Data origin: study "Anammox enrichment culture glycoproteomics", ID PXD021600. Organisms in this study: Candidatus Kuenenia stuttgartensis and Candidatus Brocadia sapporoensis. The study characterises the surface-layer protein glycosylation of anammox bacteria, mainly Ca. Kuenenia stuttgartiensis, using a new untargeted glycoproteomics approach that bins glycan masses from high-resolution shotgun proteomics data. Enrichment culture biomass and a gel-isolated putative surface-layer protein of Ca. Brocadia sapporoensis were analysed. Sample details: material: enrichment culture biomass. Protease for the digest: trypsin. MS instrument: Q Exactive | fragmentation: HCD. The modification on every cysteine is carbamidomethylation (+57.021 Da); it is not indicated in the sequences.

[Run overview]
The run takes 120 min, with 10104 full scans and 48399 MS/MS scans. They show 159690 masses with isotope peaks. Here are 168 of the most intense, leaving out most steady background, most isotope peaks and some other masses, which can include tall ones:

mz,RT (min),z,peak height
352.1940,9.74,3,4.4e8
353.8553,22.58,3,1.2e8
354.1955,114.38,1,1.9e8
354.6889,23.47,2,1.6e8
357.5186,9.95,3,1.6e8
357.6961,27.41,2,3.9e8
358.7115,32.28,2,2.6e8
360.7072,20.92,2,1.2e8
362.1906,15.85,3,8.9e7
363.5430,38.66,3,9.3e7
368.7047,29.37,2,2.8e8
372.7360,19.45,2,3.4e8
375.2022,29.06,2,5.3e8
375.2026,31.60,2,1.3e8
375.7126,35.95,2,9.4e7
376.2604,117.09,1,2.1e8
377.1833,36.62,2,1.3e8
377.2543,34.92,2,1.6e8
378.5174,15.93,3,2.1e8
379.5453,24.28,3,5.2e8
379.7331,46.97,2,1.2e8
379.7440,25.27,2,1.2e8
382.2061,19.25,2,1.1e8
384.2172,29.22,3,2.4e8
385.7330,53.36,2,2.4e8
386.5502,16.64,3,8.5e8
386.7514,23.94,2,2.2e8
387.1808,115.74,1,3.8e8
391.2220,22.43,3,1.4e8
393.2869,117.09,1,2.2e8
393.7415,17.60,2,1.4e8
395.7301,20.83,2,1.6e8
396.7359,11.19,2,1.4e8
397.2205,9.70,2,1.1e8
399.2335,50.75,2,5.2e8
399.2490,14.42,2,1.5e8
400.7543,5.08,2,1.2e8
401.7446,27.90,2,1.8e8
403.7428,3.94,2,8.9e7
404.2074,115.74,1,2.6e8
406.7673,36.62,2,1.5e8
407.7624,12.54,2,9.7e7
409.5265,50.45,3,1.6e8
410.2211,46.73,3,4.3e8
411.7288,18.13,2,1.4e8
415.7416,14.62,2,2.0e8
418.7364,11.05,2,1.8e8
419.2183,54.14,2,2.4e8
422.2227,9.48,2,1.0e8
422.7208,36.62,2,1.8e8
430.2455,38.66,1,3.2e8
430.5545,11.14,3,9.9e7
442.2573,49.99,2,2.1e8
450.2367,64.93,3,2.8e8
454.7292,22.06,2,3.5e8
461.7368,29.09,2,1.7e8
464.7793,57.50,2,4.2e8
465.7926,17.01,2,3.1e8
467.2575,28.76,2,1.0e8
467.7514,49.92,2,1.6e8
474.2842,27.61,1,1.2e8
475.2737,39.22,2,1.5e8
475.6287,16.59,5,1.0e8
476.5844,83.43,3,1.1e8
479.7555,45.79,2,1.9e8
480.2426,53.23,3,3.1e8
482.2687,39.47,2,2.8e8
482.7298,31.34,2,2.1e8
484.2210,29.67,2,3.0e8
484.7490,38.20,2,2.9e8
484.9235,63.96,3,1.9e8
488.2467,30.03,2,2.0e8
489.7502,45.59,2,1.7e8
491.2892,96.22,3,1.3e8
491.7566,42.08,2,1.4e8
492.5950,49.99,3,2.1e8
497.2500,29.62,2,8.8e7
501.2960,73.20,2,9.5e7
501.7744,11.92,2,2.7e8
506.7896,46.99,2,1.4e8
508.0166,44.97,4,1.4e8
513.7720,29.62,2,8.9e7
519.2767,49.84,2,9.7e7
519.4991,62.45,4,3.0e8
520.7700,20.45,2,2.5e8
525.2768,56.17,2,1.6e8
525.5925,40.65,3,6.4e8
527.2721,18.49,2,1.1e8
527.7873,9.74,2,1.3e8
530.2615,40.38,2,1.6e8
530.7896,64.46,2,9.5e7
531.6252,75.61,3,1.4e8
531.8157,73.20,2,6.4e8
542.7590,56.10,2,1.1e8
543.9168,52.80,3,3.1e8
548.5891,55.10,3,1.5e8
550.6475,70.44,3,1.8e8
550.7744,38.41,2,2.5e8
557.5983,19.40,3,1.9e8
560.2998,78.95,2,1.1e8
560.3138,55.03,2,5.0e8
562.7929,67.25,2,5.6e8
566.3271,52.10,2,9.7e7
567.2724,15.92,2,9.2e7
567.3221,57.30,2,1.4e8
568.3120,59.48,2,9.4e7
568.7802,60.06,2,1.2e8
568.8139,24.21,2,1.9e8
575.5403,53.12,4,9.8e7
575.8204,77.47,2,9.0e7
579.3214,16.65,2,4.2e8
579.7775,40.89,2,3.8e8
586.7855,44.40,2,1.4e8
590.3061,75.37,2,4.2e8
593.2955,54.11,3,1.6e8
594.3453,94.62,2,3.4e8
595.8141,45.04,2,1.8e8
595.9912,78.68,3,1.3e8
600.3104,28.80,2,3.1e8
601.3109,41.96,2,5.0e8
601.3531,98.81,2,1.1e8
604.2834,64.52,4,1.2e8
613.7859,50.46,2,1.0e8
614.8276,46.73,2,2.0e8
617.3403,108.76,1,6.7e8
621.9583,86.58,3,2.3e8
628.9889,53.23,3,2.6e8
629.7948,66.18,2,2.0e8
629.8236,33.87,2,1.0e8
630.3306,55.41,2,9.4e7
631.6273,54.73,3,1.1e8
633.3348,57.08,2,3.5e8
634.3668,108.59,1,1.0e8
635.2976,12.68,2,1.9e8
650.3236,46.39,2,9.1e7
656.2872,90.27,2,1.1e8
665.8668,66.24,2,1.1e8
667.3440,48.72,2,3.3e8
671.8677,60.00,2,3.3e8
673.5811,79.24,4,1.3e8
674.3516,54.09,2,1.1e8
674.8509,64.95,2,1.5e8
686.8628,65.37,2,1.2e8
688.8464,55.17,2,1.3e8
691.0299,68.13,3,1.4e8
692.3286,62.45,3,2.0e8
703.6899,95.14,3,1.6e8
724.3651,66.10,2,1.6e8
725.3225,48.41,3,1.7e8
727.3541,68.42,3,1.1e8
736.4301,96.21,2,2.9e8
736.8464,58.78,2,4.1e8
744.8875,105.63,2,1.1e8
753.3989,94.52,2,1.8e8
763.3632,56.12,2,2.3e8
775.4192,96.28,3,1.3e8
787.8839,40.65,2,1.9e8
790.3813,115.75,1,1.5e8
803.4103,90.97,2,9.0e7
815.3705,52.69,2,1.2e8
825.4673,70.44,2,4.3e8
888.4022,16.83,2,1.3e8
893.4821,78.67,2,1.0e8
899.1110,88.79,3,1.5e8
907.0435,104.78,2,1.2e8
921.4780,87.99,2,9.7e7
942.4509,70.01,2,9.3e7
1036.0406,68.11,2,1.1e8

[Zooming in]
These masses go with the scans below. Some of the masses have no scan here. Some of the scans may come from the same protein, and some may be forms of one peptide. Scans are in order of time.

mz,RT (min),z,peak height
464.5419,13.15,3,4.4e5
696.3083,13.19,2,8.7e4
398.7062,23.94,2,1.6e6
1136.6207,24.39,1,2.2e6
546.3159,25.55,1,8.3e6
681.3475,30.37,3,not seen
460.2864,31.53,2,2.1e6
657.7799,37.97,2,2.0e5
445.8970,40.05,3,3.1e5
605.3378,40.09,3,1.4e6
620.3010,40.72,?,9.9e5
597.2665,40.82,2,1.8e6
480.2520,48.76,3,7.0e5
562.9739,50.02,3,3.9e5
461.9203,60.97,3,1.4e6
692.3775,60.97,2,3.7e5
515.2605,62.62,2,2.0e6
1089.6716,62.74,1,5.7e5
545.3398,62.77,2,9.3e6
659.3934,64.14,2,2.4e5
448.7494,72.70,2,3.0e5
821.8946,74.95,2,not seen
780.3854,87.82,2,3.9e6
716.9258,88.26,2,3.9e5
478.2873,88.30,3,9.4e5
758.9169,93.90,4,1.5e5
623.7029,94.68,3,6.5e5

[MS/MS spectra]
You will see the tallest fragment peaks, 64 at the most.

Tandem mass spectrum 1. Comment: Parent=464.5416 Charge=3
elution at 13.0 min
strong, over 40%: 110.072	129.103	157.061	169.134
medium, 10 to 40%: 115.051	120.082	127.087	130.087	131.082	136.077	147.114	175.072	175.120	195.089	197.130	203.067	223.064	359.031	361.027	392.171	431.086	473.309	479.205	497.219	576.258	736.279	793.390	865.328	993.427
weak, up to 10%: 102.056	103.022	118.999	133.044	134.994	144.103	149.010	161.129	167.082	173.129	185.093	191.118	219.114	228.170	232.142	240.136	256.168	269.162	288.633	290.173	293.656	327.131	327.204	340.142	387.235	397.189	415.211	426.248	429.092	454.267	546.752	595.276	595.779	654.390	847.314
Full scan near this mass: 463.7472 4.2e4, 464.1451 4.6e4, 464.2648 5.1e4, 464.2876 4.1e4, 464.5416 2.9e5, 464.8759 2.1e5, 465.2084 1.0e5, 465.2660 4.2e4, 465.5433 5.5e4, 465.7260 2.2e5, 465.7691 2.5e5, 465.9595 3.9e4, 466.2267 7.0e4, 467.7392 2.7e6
Proposed peptide: SDPVKECPSCGR
Reliability: confident
Also possible: none found
Source protein: Putative regulatory protein FmdB zinc ribbon domain-containing protein (KsCSTR_02680, Q1PY58, Kuenenia stuttgartiensis)
Ion assignments: 102.056 (Imm-E); 133.044 (Imm-C(cam)); 175.072 (a2); 175.120 (y1); 203.067 (b2); 232.142 (y2); 288.633 (y5^2+); 392.171 (y3); 397.189 (y10^3+); 454.267 (int PVKE); 479.205 (y4); 497.219 (y8^2+); 546.752 (y9^2+); 576.258 (y5); 595.276 (y10^2+); 595.779 (y10^2+ 13C); 847.314 (y7-H2O); 865.328 (y7); 993.427 (y8)

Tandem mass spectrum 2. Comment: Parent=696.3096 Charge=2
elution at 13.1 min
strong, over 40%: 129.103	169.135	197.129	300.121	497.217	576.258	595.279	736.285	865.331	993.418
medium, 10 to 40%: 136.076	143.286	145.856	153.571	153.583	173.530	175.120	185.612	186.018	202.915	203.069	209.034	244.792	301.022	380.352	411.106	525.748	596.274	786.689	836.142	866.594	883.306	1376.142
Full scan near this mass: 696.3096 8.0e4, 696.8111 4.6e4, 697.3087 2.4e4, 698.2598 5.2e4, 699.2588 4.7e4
Same neutral mass as scan 1, in a different charge state and at about the same time. Shared peaks include that scan's b2, y1, y5, y7, y8, y8^2+ and y10^2+.
Proposed peptide: SDPVKECPSCGR
Reliability: confident
Also possible: none found
Source protein: Putative regulatory protein FmdB zinc ribbon domain-containing protein (KsCSTR_02680, Q1PY58, Kuenenia stuttgartiensis)
Ion assignments: 169.135 (int PV-CO); 175.120 (y1); 197.129 (int PV); 203.069 (b2); 300.121 (b3); 497.217 (y8^2+); 576.258 (y5); 595.279 (y10^2+); 736.285 (y6); 865.331 (y7); 993.418 (y8)

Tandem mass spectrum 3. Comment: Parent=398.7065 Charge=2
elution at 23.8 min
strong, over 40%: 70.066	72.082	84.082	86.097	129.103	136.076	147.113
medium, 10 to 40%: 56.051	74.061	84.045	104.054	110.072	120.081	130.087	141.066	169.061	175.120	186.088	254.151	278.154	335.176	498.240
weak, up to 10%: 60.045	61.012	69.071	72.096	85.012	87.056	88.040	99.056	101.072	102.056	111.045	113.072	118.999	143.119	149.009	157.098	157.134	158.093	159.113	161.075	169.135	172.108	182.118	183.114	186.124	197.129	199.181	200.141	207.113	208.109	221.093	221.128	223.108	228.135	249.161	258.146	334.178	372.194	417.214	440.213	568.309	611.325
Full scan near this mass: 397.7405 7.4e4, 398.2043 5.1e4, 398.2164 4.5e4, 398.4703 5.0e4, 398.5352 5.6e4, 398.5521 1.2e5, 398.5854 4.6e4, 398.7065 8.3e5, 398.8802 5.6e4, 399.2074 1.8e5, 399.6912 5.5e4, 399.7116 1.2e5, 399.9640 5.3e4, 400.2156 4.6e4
Proposed peptide: ANIYGMK
Reliability: confident
Also possible: none found
Source protein: Purine nucleoside phosphorylase (mtnP, A0A6G7GQF8, Kuenenia stuttgartiensis)
Ion assignments: 84.082 (Imm-K-NH3); 86.097 (Imm-L/I); 87.056 (Imm-N); 104.054 (Imm-M); 129.103 (y1-H2O); 130.087 (y1-NH3); 136.076 (Imm-Y); 147.113 (y1); 158.093 (a2); 169.061 (b2-NH3); 186.088 (b2); 200.141 (int NI-CO); 221.093 (int YG); 228.135 (int NI); 278.154 (y2); 334.178 (int IYG); 335.176 (y3); 498.240 (y4); 611.325 (y5)

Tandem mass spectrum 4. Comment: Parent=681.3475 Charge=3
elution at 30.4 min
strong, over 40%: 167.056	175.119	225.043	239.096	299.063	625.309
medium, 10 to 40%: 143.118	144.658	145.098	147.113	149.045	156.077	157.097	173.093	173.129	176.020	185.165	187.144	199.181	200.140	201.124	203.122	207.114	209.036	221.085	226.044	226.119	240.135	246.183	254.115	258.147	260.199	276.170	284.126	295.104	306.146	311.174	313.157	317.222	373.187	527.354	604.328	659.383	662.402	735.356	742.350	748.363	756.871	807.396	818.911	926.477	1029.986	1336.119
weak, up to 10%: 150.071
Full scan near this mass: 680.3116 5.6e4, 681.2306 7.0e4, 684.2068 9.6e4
Proposed peptide: GVTAVTPNRHETECATGIK picked at isotope +1
Reliability: probable
Also possible: none found
Source protein: Bifunctional protein HldE (rfaE, Q1Q226, Kuenenia stuttgartiensis)
Ion assignments: 147.113 (y1); 157.097 (b2); 201.124 (y4-NH3^2+); 240.135 (b3-H2O); 258.147 (b3); 260.199 (y2); 311.174 (b4-H2O); 317.222 (y3); 735.356 (int PNRHET); 748.363 (y13-NH3^2+); 756.871 (y13^2+); 807.396 (y14^2+)

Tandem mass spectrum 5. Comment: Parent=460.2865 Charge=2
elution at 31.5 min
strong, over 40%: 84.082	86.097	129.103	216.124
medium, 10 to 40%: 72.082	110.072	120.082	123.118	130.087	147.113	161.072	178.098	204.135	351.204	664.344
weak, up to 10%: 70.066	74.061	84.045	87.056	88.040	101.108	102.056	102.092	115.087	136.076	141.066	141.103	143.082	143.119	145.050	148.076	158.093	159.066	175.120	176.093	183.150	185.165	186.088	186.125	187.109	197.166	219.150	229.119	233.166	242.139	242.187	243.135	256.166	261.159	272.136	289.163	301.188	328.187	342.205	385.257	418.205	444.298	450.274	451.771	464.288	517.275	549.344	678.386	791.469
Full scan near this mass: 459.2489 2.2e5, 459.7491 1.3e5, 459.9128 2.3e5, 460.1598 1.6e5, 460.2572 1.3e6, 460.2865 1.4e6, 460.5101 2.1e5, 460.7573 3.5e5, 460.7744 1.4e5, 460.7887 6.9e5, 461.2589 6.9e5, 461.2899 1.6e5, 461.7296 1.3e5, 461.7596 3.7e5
Proposed peptide: KLEVVFGK
Reliability: confident
Also possible: none found
Source protein: Purine nucleoside phosphorylase (mtnP, A0A6G7GQF8, Kuenenia stuttgartiensis)
Ion assignments: 72.082 (Imm-V); 84.045 (Imm-E-H2O); 84.082 (Imm-K-NH3); 86.097 (Imm-L/I); 101.108 (a1); 102.056 (Imm-E); 120.082 (Imm-F); 129.103 (y1-H2O); 130.087 (y1-NH3); 147.113 (y1); 186.125 (y2-H2O); 187.109 (y2-NH3); 204.135 (y2); 242.187 (b2); 328.187 (int EVV); 342.205 (int LEV); 351.204 (y3); 450.274 (y4); 451.771 (precursor-NH3^2+); 549.344 (y5); 678.386 (y6); 791.469 (y7)
Likely interfering peptide: AAIFVENR, charge 2, m/z 460.26; its peaks: 143.082 (b2); 175.120 (y1); 256.166 (b3); 289.163 (y2); 418.205 (y3); 517.275 (y4); 664.344 (y5)

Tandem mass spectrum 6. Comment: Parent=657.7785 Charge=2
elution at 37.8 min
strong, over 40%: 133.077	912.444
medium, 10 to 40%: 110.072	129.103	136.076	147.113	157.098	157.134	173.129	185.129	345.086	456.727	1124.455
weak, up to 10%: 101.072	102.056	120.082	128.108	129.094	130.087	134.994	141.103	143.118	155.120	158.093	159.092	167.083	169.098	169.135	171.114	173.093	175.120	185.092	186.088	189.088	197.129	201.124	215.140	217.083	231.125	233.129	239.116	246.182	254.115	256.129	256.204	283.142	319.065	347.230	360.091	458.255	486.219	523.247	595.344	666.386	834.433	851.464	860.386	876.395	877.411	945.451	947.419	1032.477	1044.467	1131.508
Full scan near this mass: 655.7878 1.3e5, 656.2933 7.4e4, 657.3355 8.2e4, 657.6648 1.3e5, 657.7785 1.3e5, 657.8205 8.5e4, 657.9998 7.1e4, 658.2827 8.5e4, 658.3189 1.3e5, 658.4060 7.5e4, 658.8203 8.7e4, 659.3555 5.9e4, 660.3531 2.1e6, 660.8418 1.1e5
Proposed peptide: unassigned

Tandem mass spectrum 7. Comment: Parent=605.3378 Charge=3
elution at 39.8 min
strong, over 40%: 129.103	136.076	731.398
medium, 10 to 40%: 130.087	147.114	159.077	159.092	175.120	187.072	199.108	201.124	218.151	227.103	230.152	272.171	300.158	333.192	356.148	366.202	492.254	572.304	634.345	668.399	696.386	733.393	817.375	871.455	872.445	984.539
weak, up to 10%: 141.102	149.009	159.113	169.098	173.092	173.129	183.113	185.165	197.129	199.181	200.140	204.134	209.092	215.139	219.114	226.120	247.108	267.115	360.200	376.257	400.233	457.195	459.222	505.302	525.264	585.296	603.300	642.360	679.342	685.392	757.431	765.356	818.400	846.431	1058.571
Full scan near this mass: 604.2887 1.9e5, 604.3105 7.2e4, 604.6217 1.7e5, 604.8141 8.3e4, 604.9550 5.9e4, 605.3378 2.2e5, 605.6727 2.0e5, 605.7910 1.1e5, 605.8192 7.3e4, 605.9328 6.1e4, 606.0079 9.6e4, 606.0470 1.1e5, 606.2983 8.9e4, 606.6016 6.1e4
Proposed peptide: DAIITNKDIVPEETKK
Reliability: confident
Also possible: none found
Source protein: Purine nucleoside phosphorylase (mtnP, A0A6G7GQF8, Kuenenia stuttgartiensis)
Ion assignments: 129.103 (y1-H2O); 130.087 (y1-NH3); 147.114 (y1); 159.077 (a2); 187.072 (b2); 300.158 (b3); 356.148 (int PEE); 366.202 (y6^2+); 376.257 (y3); 457.195 (int PEET); 459.222 (int TNKD); 505.302 (y4); 634.345 (y5); 731.398 (y6); 871.455 (b8); 984.539 (b9); 1058.571 (y9)

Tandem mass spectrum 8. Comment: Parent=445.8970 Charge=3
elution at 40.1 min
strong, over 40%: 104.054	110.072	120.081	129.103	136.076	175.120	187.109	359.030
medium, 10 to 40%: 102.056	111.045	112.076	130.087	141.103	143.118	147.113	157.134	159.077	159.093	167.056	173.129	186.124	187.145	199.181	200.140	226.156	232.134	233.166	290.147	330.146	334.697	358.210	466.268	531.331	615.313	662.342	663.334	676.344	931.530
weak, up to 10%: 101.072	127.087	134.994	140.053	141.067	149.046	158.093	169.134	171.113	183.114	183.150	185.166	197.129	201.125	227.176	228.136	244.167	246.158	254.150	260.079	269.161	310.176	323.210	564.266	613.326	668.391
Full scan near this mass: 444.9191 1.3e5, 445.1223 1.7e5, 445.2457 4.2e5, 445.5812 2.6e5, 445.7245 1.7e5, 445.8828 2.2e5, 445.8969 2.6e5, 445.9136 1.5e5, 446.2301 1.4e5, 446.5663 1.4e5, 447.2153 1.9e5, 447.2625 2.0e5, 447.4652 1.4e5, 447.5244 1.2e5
Proposed peptide: LFDEYHKLDR
Reliability: probable
Also possible: none found
Source protein: GTP-binding protein (KsCSTR_36490, Q1Q6H9, Kuenenia stuttgartiensis)
Ion assignments: 102.056 (Imm-E); 110.072 (Imm-H); 120.081 (Imm-F); 136.076 (Imm-Y); 158.093 (y1-NH3); 175.120 (y1); 233.166 (a2); 290.147 (y2); 334.697 (y5^2+); 531.331 (y4); 668.391 (y5)

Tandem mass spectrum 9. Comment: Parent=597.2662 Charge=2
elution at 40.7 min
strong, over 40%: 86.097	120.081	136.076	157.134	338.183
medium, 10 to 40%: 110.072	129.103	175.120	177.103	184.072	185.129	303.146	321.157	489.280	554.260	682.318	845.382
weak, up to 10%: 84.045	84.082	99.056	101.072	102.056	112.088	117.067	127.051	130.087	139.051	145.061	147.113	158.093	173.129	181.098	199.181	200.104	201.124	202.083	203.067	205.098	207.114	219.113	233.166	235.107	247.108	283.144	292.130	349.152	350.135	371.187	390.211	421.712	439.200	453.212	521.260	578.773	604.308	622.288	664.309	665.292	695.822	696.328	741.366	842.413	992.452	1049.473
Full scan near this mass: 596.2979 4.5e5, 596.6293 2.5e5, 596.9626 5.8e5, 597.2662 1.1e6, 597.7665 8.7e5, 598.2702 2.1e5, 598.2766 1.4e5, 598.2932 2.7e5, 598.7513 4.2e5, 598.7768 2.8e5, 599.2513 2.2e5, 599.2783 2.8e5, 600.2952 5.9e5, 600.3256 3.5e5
Proposed peptide: GSGFYQTDYR
Reliability: confident
Also possible: none found
Source protein: Putative regulatory protein FmdB zinc ribbon domain-containing protein (KsCSTR_02680, Q1PY58, Kuenenia stuttgartiensis)
Ion assignments: 84.045 (Imm-Q-NH3); 101.072 (Imm-Q); 112.088 (Imm-R-NH3); 117.067 (a2); 120.081 (Imm-F); 127.051 (b2-H2O); 136.076 (Imm-Y); 145.061 (b2); 158.093 (y1-NH3); 175.120 (y1); 177.103 (int GF-CO); 184.072 (b3-H2O); 202.083 (b3); 205.098 (int GF); 292.130 (int YQ); 321.157 (y2-NH3); 338.183 (y2); 349.152 (b4); 439.200 (int FYQ); 453.212 (y3); 554.260 (y4); 664.309 (y5-H2O); 665.292 (y5-NH3); 682.318 (y5); 845.382 (y6); 992.452 (y7); 1049.473 (y8)

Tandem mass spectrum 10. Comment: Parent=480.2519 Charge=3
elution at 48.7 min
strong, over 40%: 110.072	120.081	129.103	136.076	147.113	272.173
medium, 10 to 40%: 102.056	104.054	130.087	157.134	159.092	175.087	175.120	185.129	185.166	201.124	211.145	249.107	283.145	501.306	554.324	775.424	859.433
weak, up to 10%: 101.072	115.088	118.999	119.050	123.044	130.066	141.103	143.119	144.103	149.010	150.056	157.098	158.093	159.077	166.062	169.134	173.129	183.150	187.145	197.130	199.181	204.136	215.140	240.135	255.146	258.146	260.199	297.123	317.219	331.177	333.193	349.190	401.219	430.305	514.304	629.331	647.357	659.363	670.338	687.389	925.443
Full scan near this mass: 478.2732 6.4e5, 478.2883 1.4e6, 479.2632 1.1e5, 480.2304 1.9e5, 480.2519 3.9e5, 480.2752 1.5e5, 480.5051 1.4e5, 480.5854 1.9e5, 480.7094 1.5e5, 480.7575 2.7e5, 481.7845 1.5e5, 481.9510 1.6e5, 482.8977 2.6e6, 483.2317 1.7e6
Proposed peptide: VYRVEYDIEPR
Reliability: confident
Also possible: none found
Source protein: GTP-binding protein (KsCSTR_36490, Q1Q6H9, Kuenenia stuttgartiensis)
Ion assignments: 102.056 (Imm-E); 136.076 (Imm-Y); 158.093 (y1-NH3); 175.120 (y1); 255.146 (y2-NH3); 272.173 (y2); 401.219 (y3); 514.304 (y4); 629.331 (y5); 647.357 (b5); 670.338 (y10^2+); 925.443 (b7)

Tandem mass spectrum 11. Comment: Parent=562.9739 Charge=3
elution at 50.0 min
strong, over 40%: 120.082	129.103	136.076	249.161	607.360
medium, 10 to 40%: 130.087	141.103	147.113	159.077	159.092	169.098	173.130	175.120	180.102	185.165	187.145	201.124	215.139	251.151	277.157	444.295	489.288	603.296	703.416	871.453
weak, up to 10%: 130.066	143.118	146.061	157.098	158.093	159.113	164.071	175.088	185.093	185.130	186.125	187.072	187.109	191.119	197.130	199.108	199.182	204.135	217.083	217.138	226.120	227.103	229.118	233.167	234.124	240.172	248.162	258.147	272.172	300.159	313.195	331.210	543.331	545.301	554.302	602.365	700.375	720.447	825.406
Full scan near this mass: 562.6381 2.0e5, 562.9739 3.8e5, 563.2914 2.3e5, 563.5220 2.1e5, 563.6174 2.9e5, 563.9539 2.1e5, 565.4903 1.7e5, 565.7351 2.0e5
Proposed peptide: DAIITNKDIVPEETK picked at isotope +1
Reliability: likely
Also possible: none found
Source protein: Purine nucleoside phosphorylase (mtnP, A0A6G7GQF8, Kuenenia stuttgartiensis), if the peptide is right
Ion assignments: 129.103 (y1-H2O); 130.087 (y1-NH3); 147.113 (y1); 159.077 (a2); 180.102 (y3-H2O^2+); 187.072 (b2); 248.162 (y2); 300.159 (b3); 603.296 (y5); 871.453 (b8)

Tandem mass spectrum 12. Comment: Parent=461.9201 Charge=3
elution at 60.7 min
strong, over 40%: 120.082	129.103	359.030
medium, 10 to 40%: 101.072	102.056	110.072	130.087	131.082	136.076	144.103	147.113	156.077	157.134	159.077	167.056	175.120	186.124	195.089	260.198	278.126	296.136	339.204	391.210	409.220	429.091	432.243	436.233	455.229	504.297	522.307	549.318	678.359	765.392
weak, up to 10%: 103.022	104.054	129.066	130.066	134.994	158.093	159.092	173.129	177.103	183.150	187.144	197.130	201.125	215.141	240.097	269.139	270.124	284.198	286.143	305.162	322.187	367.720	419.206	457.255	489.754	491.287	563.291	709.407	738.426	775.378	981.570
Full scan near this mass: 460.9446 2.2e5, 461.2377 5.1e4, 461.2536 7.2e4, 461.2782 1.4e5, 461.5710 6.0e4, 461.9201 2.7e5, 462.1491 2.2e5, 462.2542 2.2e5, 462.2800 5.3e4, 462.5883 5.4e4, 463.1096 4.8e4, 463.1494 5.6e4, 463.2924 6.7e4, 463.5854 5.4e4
Proposed peptide: GHTILPSELNFR
Reliability: confident
Also possible: none found
Source protein: Purine nucleoside phosphorylase (mtnP, A0A6G7GQF8, Kuenenia stuttgartiensis)
Ion assignments: 102.056 (Imm-E); 110.072 (Imm-H); 120.082 (Imm-F); 158.093 (y1-NH3); 175.120 (y1); 195.089 (b2); 278.126 (b3-H2O); 296.136 (b3); 305.162 (y2-NH3); 322.187 (y2); 391.210 (b4-H2O); 409.220 (b4); 419.206 (y3-NH3); 436.233 (y3); 504.297 (b5-H2O); 522.307 (b5); 549.318 (y4); 678.359 (y5); 765.392 (y6)

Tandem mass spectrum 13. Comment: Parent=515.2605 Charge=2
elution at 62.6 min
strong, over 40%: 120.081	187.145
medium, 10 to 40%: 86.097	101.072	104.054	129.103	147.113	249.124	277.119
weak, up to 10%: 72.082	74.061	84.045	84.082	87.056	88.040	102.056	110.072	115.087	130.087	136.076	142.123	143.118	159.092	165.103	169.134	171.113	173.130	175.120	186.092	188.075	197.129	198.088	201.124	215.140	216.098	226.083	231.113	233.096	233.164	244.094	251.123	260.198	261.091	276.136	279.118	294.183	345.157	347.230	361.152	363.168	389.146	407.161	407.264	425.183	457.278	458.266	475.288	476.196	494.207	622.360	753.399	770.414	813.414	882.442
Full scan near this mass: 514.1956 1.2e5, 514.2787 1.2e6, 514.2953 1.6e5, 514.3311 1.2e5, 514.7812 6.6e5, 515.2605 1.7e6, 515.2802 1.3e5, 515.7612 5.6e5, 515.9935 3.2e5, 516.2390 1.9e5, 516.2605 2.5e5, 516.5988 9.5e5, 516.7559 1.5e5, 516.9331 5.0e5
Proposed peptide: FEMFQSIK
Reliability: confident
Also possible: none found
Source protein: Putative regulatory protein FmdB zinc ribbon domain-containing protein (KsCSTR_02680, Q1PY58, Kuenenia stuttgartiensis)
Ion assignments: 84.045 (Imm-E-H2O); 84.082 (Imm-K-NH3); 86.097 (Imm-L/I); 101.072 (Imm-Q); 102.056 (Imm-E); 104.054 (Imm-M); 120.081 (Imm-F); 129.103 (y1-H2O); 130.087 (y1-NH3); 147.113 (y1); 173.130 (int SI-CO); 198.088 (int QS-H2O); 201.124 (int SI); 216.098 (int QS); 233.096 (int EM-CO); 249.124 (a2); 251.123 (int MF-CO); 260.198 (y2); 261.091 (int EM); 276.136 (int FQ); 277.119 (b2); 279.118 (int MF); 345.157 (int FQS-H2O); 347.230 (y3); 363.168 (int FQS); 457.278 (y4-H2O); 458.266 (y4-NH3); 475.288 (y4); 494.207 (int MFQS); 622.360 (y5); 753.399 (y6); 882.442 (y7)

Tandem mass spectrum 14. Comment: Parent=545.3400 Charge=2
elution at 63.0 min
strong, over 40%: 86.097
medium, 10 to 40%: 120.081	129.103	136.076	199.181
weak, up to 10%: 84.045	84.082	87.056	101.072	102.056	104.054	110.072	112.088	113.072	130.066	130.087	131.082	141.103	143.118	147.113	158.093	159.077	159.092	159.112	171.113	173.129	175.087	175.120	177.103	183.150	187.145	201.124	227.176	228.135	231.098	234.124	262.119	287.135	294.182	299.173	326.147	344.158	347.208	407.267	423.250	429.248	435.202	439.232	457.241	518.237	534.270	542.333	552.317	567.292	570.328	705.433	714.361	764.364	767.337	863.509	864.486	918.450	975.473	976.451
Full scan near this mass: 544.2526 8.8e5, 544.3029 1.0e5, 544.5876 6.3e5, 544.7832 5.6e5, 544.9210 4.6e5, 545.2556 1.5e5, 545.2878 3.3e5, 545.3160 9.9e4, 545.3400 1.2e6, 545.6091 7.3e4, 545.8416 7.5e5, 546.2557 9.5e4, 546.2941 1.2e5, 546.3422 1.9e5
Proposed peptide: IIGTGGAIIFK
Reliability: confident
Also possible: none found
Source protein: Putative regulatory protein FmdB zinc ribbon domain-containing protein (KsCSTR_02680, Q1PY58, Kuenenia stuttgartiensis)
Ion assignments: 84.082 (Imm-K-NH3); 86.097 (Imm-L/I); 120.081 (Imm-F); 129.103 (y1-H2O); 130.087 (y1-NH3); 131.082 (int GT-CO); 147.113 (y1); 159.077 (int GT); 199.181 (a2); 227.176 (b2); 287.135 (int TGGA); 294.182 (y2); 299.173 (int GGAI); 407.267 (y3); 423.250 (y9-H2O^2+); 542.333 (a7); 552.317 (b7-H2O); 570.328 (b7); 705.433 (y7); 863.509 (y9)
Likely interfering peptide: IGGFFGATYR, charge 2, m/z 544.78; its peaks: 171.113 (b2); 175.120 (y1); 228.135 (b3); 439.232 (y3); 567.292 (y5); 714.361 (y6); 918.450 (y8); 975.473 (y9)

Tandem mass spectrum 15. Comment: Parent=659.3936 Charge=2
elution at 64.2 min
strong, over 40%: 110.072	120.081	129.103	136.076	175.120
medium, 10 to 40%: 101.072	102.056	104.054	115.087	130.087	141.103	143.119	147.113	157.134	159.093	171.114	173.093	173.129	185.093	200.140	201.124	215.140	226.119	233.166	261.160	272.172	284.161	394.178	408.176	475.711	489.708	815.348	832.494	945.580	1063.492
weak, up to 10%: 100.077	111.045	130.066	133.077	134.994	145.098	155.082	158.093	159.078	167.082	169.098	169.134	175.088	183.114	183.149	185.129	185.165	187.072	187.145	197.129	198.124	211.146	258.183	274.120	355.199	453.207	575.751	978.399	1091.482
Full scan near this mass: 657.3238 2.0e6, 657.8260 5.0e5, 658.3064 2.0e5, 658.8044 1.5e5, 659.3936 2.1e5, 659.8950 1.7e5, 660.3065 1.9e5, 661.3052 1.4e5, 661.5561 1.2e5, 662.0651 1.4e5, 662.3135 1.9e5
Proposed peptide: LSTAIGATTLTIR
Reliability: probable
Also possible: none found
Source protein: Putative type-2 restriction enzyme CfrBI (KsCSTR_42940, Q1PX74, Kuenenia stuttgartiensis)
Ion assignments: 158.093 (y1-NH3); 173.129 (a2); 175.120 (y1); 183.114 (b2-H2O); 201.124 (b2); 284.161 (b3-H2O); 355.199 (b4-H2O); 832.494 (y8); 945.580 (y9)

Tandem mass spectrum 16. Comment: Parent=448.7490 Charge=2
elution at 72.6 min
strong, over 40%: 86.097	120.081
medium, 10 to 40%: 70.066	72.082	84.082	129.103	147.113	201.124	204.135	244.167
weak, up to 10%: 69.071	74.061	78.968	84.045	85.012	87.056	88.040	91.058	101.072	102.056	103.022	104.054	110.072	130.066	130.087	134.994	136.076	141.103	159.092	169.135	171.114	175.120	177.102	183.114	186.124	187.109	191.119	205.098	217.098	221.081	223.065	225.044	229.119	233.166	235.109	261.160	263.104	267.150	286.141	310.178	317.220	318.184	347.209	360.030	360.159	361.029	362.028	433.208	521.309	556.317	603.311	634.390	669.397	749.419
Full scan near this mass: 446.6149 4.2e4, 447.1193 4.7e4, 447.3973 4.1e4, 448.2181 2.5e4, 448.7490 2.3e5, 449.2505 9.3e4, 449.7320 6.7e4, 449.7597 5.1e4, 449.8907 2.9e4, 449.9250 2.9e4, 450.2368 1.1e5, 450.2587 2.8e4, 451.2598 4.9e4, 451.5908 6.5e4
Proposed peptide: FDIGFIGK
Reliability: confident
Also possible: none found
Source protein: Putative type-2 restriction enzyme CfrBI (KsCSTR_42940, Q1PX74, Kuenenia stuttgartiensis)
Ion assignments: 84.082 (Imm-K-NH3); 86.097 (Imm-L/I); 88.040 (Imm-D); 120.081 (Imm-F); 129.103 (y1-H2O); 130.087 (y1-NH3); 147.113 (y1); 171.114 (int IG); 177.102 (int GF-CO); 186.124 (y2-H2O); 187.109 (y2-NH3); 201.124 (int DI-CO); 204.135 (y2); 205.098 (int GF); 229.119 (int DI); 235.109 (a2); 261.160 (y5^2+); 263.104 (b2); 286.141 (int DIG); 317.220 (y3); 318.184 (int IGF); 433.208 (b4); 521.309 (y5); 634.390 (y6); 749.419 (y7)

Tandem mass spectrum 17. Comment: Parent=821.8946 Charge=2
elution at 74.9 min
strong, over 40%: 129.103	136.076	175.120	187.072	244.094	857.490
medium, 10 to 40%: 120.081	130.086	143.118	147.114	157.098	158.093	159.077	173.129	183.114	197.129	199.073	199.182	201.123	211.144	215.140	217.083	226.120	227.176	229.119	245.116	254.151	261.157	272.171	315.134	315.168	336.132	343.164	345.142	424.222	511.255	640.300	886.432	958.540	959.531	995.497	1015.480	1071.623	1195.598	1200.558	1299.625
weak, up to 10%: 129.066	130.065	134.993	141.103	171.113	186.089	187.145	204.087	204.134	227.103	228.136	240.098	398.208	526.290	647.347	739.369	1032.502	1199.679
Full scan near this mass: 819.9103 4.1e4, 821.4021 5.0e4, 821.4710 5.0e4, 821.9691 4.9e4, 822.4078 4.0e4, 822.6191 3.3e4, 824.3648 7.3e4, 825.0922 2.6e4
Proposed peptide: DAGVVGQEFVESYGGK picked at isotope +1
Reliability: confident
Also possible: none found
Source protein: Bifunctional protein HldE (rfaE, Q1Q226, Kuenenia stuttgartiensis)
Ion assignments: 120.081 (Imm-F); 129.103 (y1-H2O); 130.086 (y1-NH3); 136.076 (Imm-Y); 147.114 (y1); 159.077 (a2); 187.072 (b2); 204.134 (y2); 228.136 (int AGV); 244.094 (b3); 261.157 (y3); 315.134 (int GQE); 315.168 (a4); 343.164 (b4); 424.222 (y4); 511.255 (y5); 640.300 (y6); 739.369 (y7); 886.432 (y8); 1015.480 (y9); 1200.558 (y11); 1299.625 (y12)

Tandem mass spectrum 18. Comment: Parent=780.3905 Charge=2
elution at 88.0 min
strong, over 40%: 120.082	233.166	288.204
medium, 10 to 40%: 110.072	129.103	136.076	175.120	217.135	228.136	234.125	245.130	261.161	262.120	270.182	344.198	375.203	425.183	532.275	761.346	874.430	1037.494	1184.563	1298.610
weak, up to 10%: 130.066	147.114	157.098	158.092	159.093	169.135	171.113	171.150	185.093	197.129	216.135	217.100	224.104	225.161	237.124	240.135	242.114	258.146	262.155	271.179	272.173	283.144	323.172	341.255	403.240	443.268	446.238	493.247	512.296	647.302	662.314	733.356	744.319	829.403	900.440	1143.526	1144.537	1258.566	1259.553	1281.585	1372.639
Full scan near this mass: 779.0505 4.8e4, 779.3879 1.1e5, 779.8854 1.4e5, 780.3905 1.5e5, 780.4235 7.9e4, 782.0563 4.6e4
Proposed peptide: FINFYLNDEDIR picked at isotope +1
Reliability: probable
Also possible: none found
Source protein: Putative molybdopterin synthase subunit 1 (moaD, Q1PUP8, Kuenenia stuttgartiensis)
Ion assignments: 120.082 (Imm-F); 136.076 (Imm-Y); 158.092 (y1-NH3); 175.120 (y1); 228.136 (int IN); 233.166 (a2); 234.125 (int NF-CO); 261.161 (b2); 262.120 (int NF); 271.179 (y2-NH3); 288.204 (y2); 375.203 (b3); 425.183 (int NFY); 532.275 (y4); 647.302 (y5); 744.319 (y6-NH3); 761.346 (y6); 874.430 (y7); 1037.494 (y8); 1184.563 (y9); 1281.585 (y10-NH3); 1298.610 (y10)
Likely interfering peptide: VGTTYPFVVLDNEAGMEHLSR, charge 3, m/z 779.05; its peaks: 157.098 (b2); 258.146 (b3); 512.296 (y4); 829.403 (y7); 900.440 (y8); 1143.526 (y10)

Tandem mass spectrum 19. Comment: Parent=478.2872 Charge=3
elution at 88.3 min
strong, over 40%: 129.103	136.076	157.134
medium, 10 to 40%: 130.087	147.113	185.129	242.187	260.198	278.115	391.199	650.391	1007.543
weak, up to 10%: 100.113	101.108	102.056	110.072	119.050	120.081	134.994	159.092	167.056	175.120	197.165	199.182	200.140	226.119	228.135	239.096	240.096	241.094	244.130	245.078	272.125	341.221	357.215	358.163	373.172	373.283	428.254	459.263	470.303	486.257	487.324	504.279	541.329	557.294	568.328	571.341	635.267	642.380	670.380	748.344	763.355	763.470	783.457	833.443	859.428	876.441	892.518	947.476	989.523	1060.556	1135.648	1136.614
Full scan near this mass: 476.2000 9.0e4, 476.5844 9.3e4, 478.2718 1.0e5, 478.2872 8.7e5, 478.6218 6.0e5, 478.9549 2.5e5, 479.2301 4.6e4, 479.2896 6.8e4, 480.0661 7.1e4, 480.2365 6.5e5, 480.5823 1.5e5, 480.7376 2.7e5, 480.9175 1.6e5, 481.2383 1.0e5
Proposed peptide: LALKDELYNILK
Reliability: confident
Also possible: none found
Source protein: GTP-binding protein (KsCSTR_36490, Q1Q6H9, Kuenenia stuttgartiensis)
Ion assignments: 101.108 (Imm-K); 102.056 (Imm-E); 129.103 (y1-H2O); 130.087 (y1-NH3); 136.076 (Imm-Y); 147.113 (y1); 157.134 (a2); 185.129 (b2); 200.140 (int NI-CO); 228.135 (int NI); 242.187 (y2-H2O); 244.130 (int KD); 245.078 (int DE); 260.198 (y2); 278.115 (int YN); 341.221 (int NIL); 357.215 (int LKD); 358.163 (int DEL); 373.172 (int KDE); 373.283 (y3); 391.199 (int LYN); 428.254 (int ALKD); 470.303 (y4-NH3); 486.257 (int LKDE); 487.324 (y4); 504.279 (y8^2+); 541.329 (b5); 568.328 (y9^2+); 642.380 (a6); 650.391 (y5); 670.380 (b6); 763.470 (y6); 783.457 (b7); 892.518 (y7); 989.523 (y8-H2O); 1007.543 (y8); 1060.556 (b9); 1135.648 (y9)

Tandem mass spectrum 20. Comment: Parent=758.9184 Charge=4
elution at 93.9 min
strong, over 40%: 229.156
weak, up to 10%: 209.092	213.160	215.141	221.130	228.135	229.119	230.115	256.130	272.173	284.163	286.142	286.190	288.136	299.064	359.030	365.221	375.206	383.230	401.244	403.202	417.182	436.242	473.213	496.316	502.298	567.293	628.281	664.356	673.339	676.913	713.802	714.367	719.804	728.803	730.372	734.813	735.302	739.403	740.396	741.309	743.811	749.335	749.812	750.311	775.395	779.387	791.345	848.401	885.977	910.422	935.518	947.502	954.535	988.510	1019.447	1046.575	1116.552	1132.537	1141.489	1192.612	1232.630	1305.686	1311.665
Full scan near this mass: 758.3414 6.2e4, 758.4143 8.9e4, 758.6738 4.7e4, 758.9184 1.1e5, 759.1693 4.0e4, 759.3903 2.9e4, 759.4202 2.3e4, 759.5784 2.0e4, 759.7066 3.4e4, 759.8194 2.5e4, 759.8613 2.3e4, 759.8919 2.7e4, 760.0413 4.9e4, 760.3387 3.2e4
Proposed peptide: ISQEAPIPVINVSSEDIRPGGAGSVIANLK picked at isotope +1
Reliability: possible
Also possible: ISQEAPIPVIN(+0.98)VSSEDIRPGGAGSVIANLK (unlikely)
Source protein: Bifunctional protein HldE (rfaE, Q1Q226, Kuenenia stuttgartiensis), if the peptide is right
Ion assignments under the best match: 401.244 (y8^2+); 676.913 (y14^2+); 739.403 (b7); 885.977 (y18^2+); 935.518 (b9)

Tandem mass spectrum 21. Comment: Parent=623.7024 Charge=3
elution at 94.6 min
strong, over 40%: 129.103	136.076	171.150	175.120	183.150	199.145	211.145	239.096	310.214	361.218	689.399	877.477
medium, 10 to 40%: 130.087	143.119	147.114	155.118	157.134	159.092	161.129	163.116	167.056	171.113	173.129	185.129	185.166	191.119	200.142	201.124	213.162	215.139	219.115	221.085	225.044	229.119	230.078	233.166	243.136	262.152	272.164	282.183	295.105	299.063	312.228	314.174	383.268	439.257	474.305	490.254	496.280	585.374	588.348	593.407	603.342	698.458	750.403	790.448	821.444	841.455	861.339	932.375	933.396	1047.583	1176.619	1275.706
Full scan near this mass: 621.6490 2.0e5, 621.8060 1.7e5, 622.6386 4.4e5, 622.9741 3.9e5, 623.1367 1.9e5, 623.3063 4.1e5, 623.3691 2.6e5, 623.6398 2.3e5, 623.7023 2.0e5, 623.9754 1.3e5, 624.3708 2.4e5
Proposed peptide: VVLAPLVEGISTTNIVSR picked at isotope +1
Reliability: confident
Also possible: none found
Source protein: Bifunctional protein HldE (rfaE, Q1Q226, Kuenenia stuttgartiensis)
Ion assignments: 171.150 (a2); 175.120 (y1); 199.145 (b2); 262.152 (y2); 282.183 (int LAP); 310.214 (int PLV); 312.228 (b3); 361.218 (y3); 383.268 (b4); 439.257 (int PLVE); 474.305 (y4); 496.280 (int PLVEG); 588.348 (y5); 593.407 (b6); 689.399 (y6); 790.448 (y7); 877.477 (y8); 1047.583 (y10); 1176.619 (y11); 1275.706 (y12)

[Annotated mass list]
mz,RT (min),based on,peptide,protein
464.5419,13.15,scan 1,SDPVKECPSCGR,Putative regulatory protein FmdB zinc ribbon domain-containing protein (Q1PY58)
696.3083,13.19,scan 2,SDPVKECPSCGR,Putative regulatory protein FmdB zinc ribbon domain-containing protein (Q1PY58)
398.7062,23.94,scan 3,ANIYGMK,mtnP
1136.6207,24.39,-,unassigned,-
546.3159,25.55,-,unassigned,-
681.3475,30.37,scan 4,GVTAVTPNRHETECATGIK picked at isotope +1,rfaE
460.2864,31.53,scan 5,KLEVVFGK,mtnP
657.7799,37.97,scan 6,unassigned,-
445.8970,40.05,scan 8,LFDEYHKLDR,GTP-binding protein (Q1Q6H9)
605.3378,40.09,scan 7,DAIITNKDIVPEETKK,mtnP
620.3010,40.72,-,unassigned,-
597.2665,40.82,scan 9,GSGFYQTDYR,Putative regulatory protein FmdB zinc ribbon domain-containing protein (Q1PY58)
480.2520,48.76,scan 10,VYRVEYDIEPR,GTP-binding protein (Q1Q6H9)
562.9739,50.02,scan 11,DAIITNKDIVPEETK picked at isotope +1 (uncertain),"mtnP, if the peptide is right"
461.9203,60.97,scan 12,GHTILPSELNFR,mtnP
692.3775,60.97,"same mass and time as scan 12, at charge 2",GHTILPSELNFR,mtnP
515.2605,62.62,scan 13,FEMFQSIK,Putative regulatory protein FmdB zinc ribbon domain-containing protein (Q1PY58)
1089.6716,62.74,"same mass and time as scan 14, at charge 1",IIGTGGAIIFK,Putative regulatory protein FmdB zinc ribbon domain-containing protein (Q1PY58)
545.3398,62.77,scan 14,IIGTGGAIIFK,Putative regulatory protein FmdB zinc ribbon domain-containing protein (Q1PY58)
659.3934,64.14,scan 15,LSTAIGATTLTIR,Putative type-2 restriction enzyme CfrBI (Q1PX74)
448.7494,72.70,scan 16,FDIGFIGK,Putative type-2 restriction enzyme CfrBI (Q1PX74)
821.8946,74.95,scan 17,DAGVVGQEFVESYGGK picked at isotope +1,rfaE
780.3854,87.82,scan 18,FINFYLNDEDIR picked at isotope +1,moaD
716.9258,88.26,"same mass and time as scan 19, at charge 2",LALKDELYNILK,GTP-binding protein (Q1Q6H9)
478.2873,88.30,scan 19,LALKDELYNILK,GTP-binding protein (Q1Q6H9)
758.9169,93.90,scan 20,ISQEAPIPVINVSSEDIRPGGAGSVIANLK picked at isotope +1 (only a guess),"rfaE, if the peptide is right"
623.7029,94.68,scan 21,VVLAPLVEGISTTNIVSR picked at isotope +1,rfaE

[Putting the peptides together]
- Scans 1, 2, 9, 13 and 14: 4 peptides of Putative regulatory protein FmdB zinc ribbon domain-containing protein (KsCSTR_02680, Q1PY58, Kuenenia stuttgartiensis). These scans cover residues 15-34 and 40-60 of its 95 residues.
- Scans 3, 5, 7 and 12: 4 peptides of Purine nucleoside phosphorylase (mtnP, A0A6G7GQF8, Kuenenia stuttgartiensis). These scans cover residues 58-76 and 261-284 of its 287 residues. Scan 11 may belong here too.
- Scans 4, 17 and 21: 3 peptides of Bifunctional protein HldE (rfaE, Q1Q226, Kuenenia stuttgartiensis). These scans cover residues 204-222 and 455-488 of its 507 residues. Scan 20 may belong here too.
- Scans 8, 10 and 19: 3 peptides of GTP-binding protein (KsCSTR_36490, Q1Q6H9, Kuenenia stuttgartiensis). These scans cover residues 32-41, 43-53 and 66-77 of its 81 residues.
- Scans 15 and 16: 2 peptides of Putative type-2 restriction enzyme CfrBI (KsCSTR_42940, Q1PX74, Kuenenia stuttgartiensis). These scans cover residues 177-189 and 254-261 of its 396 residues.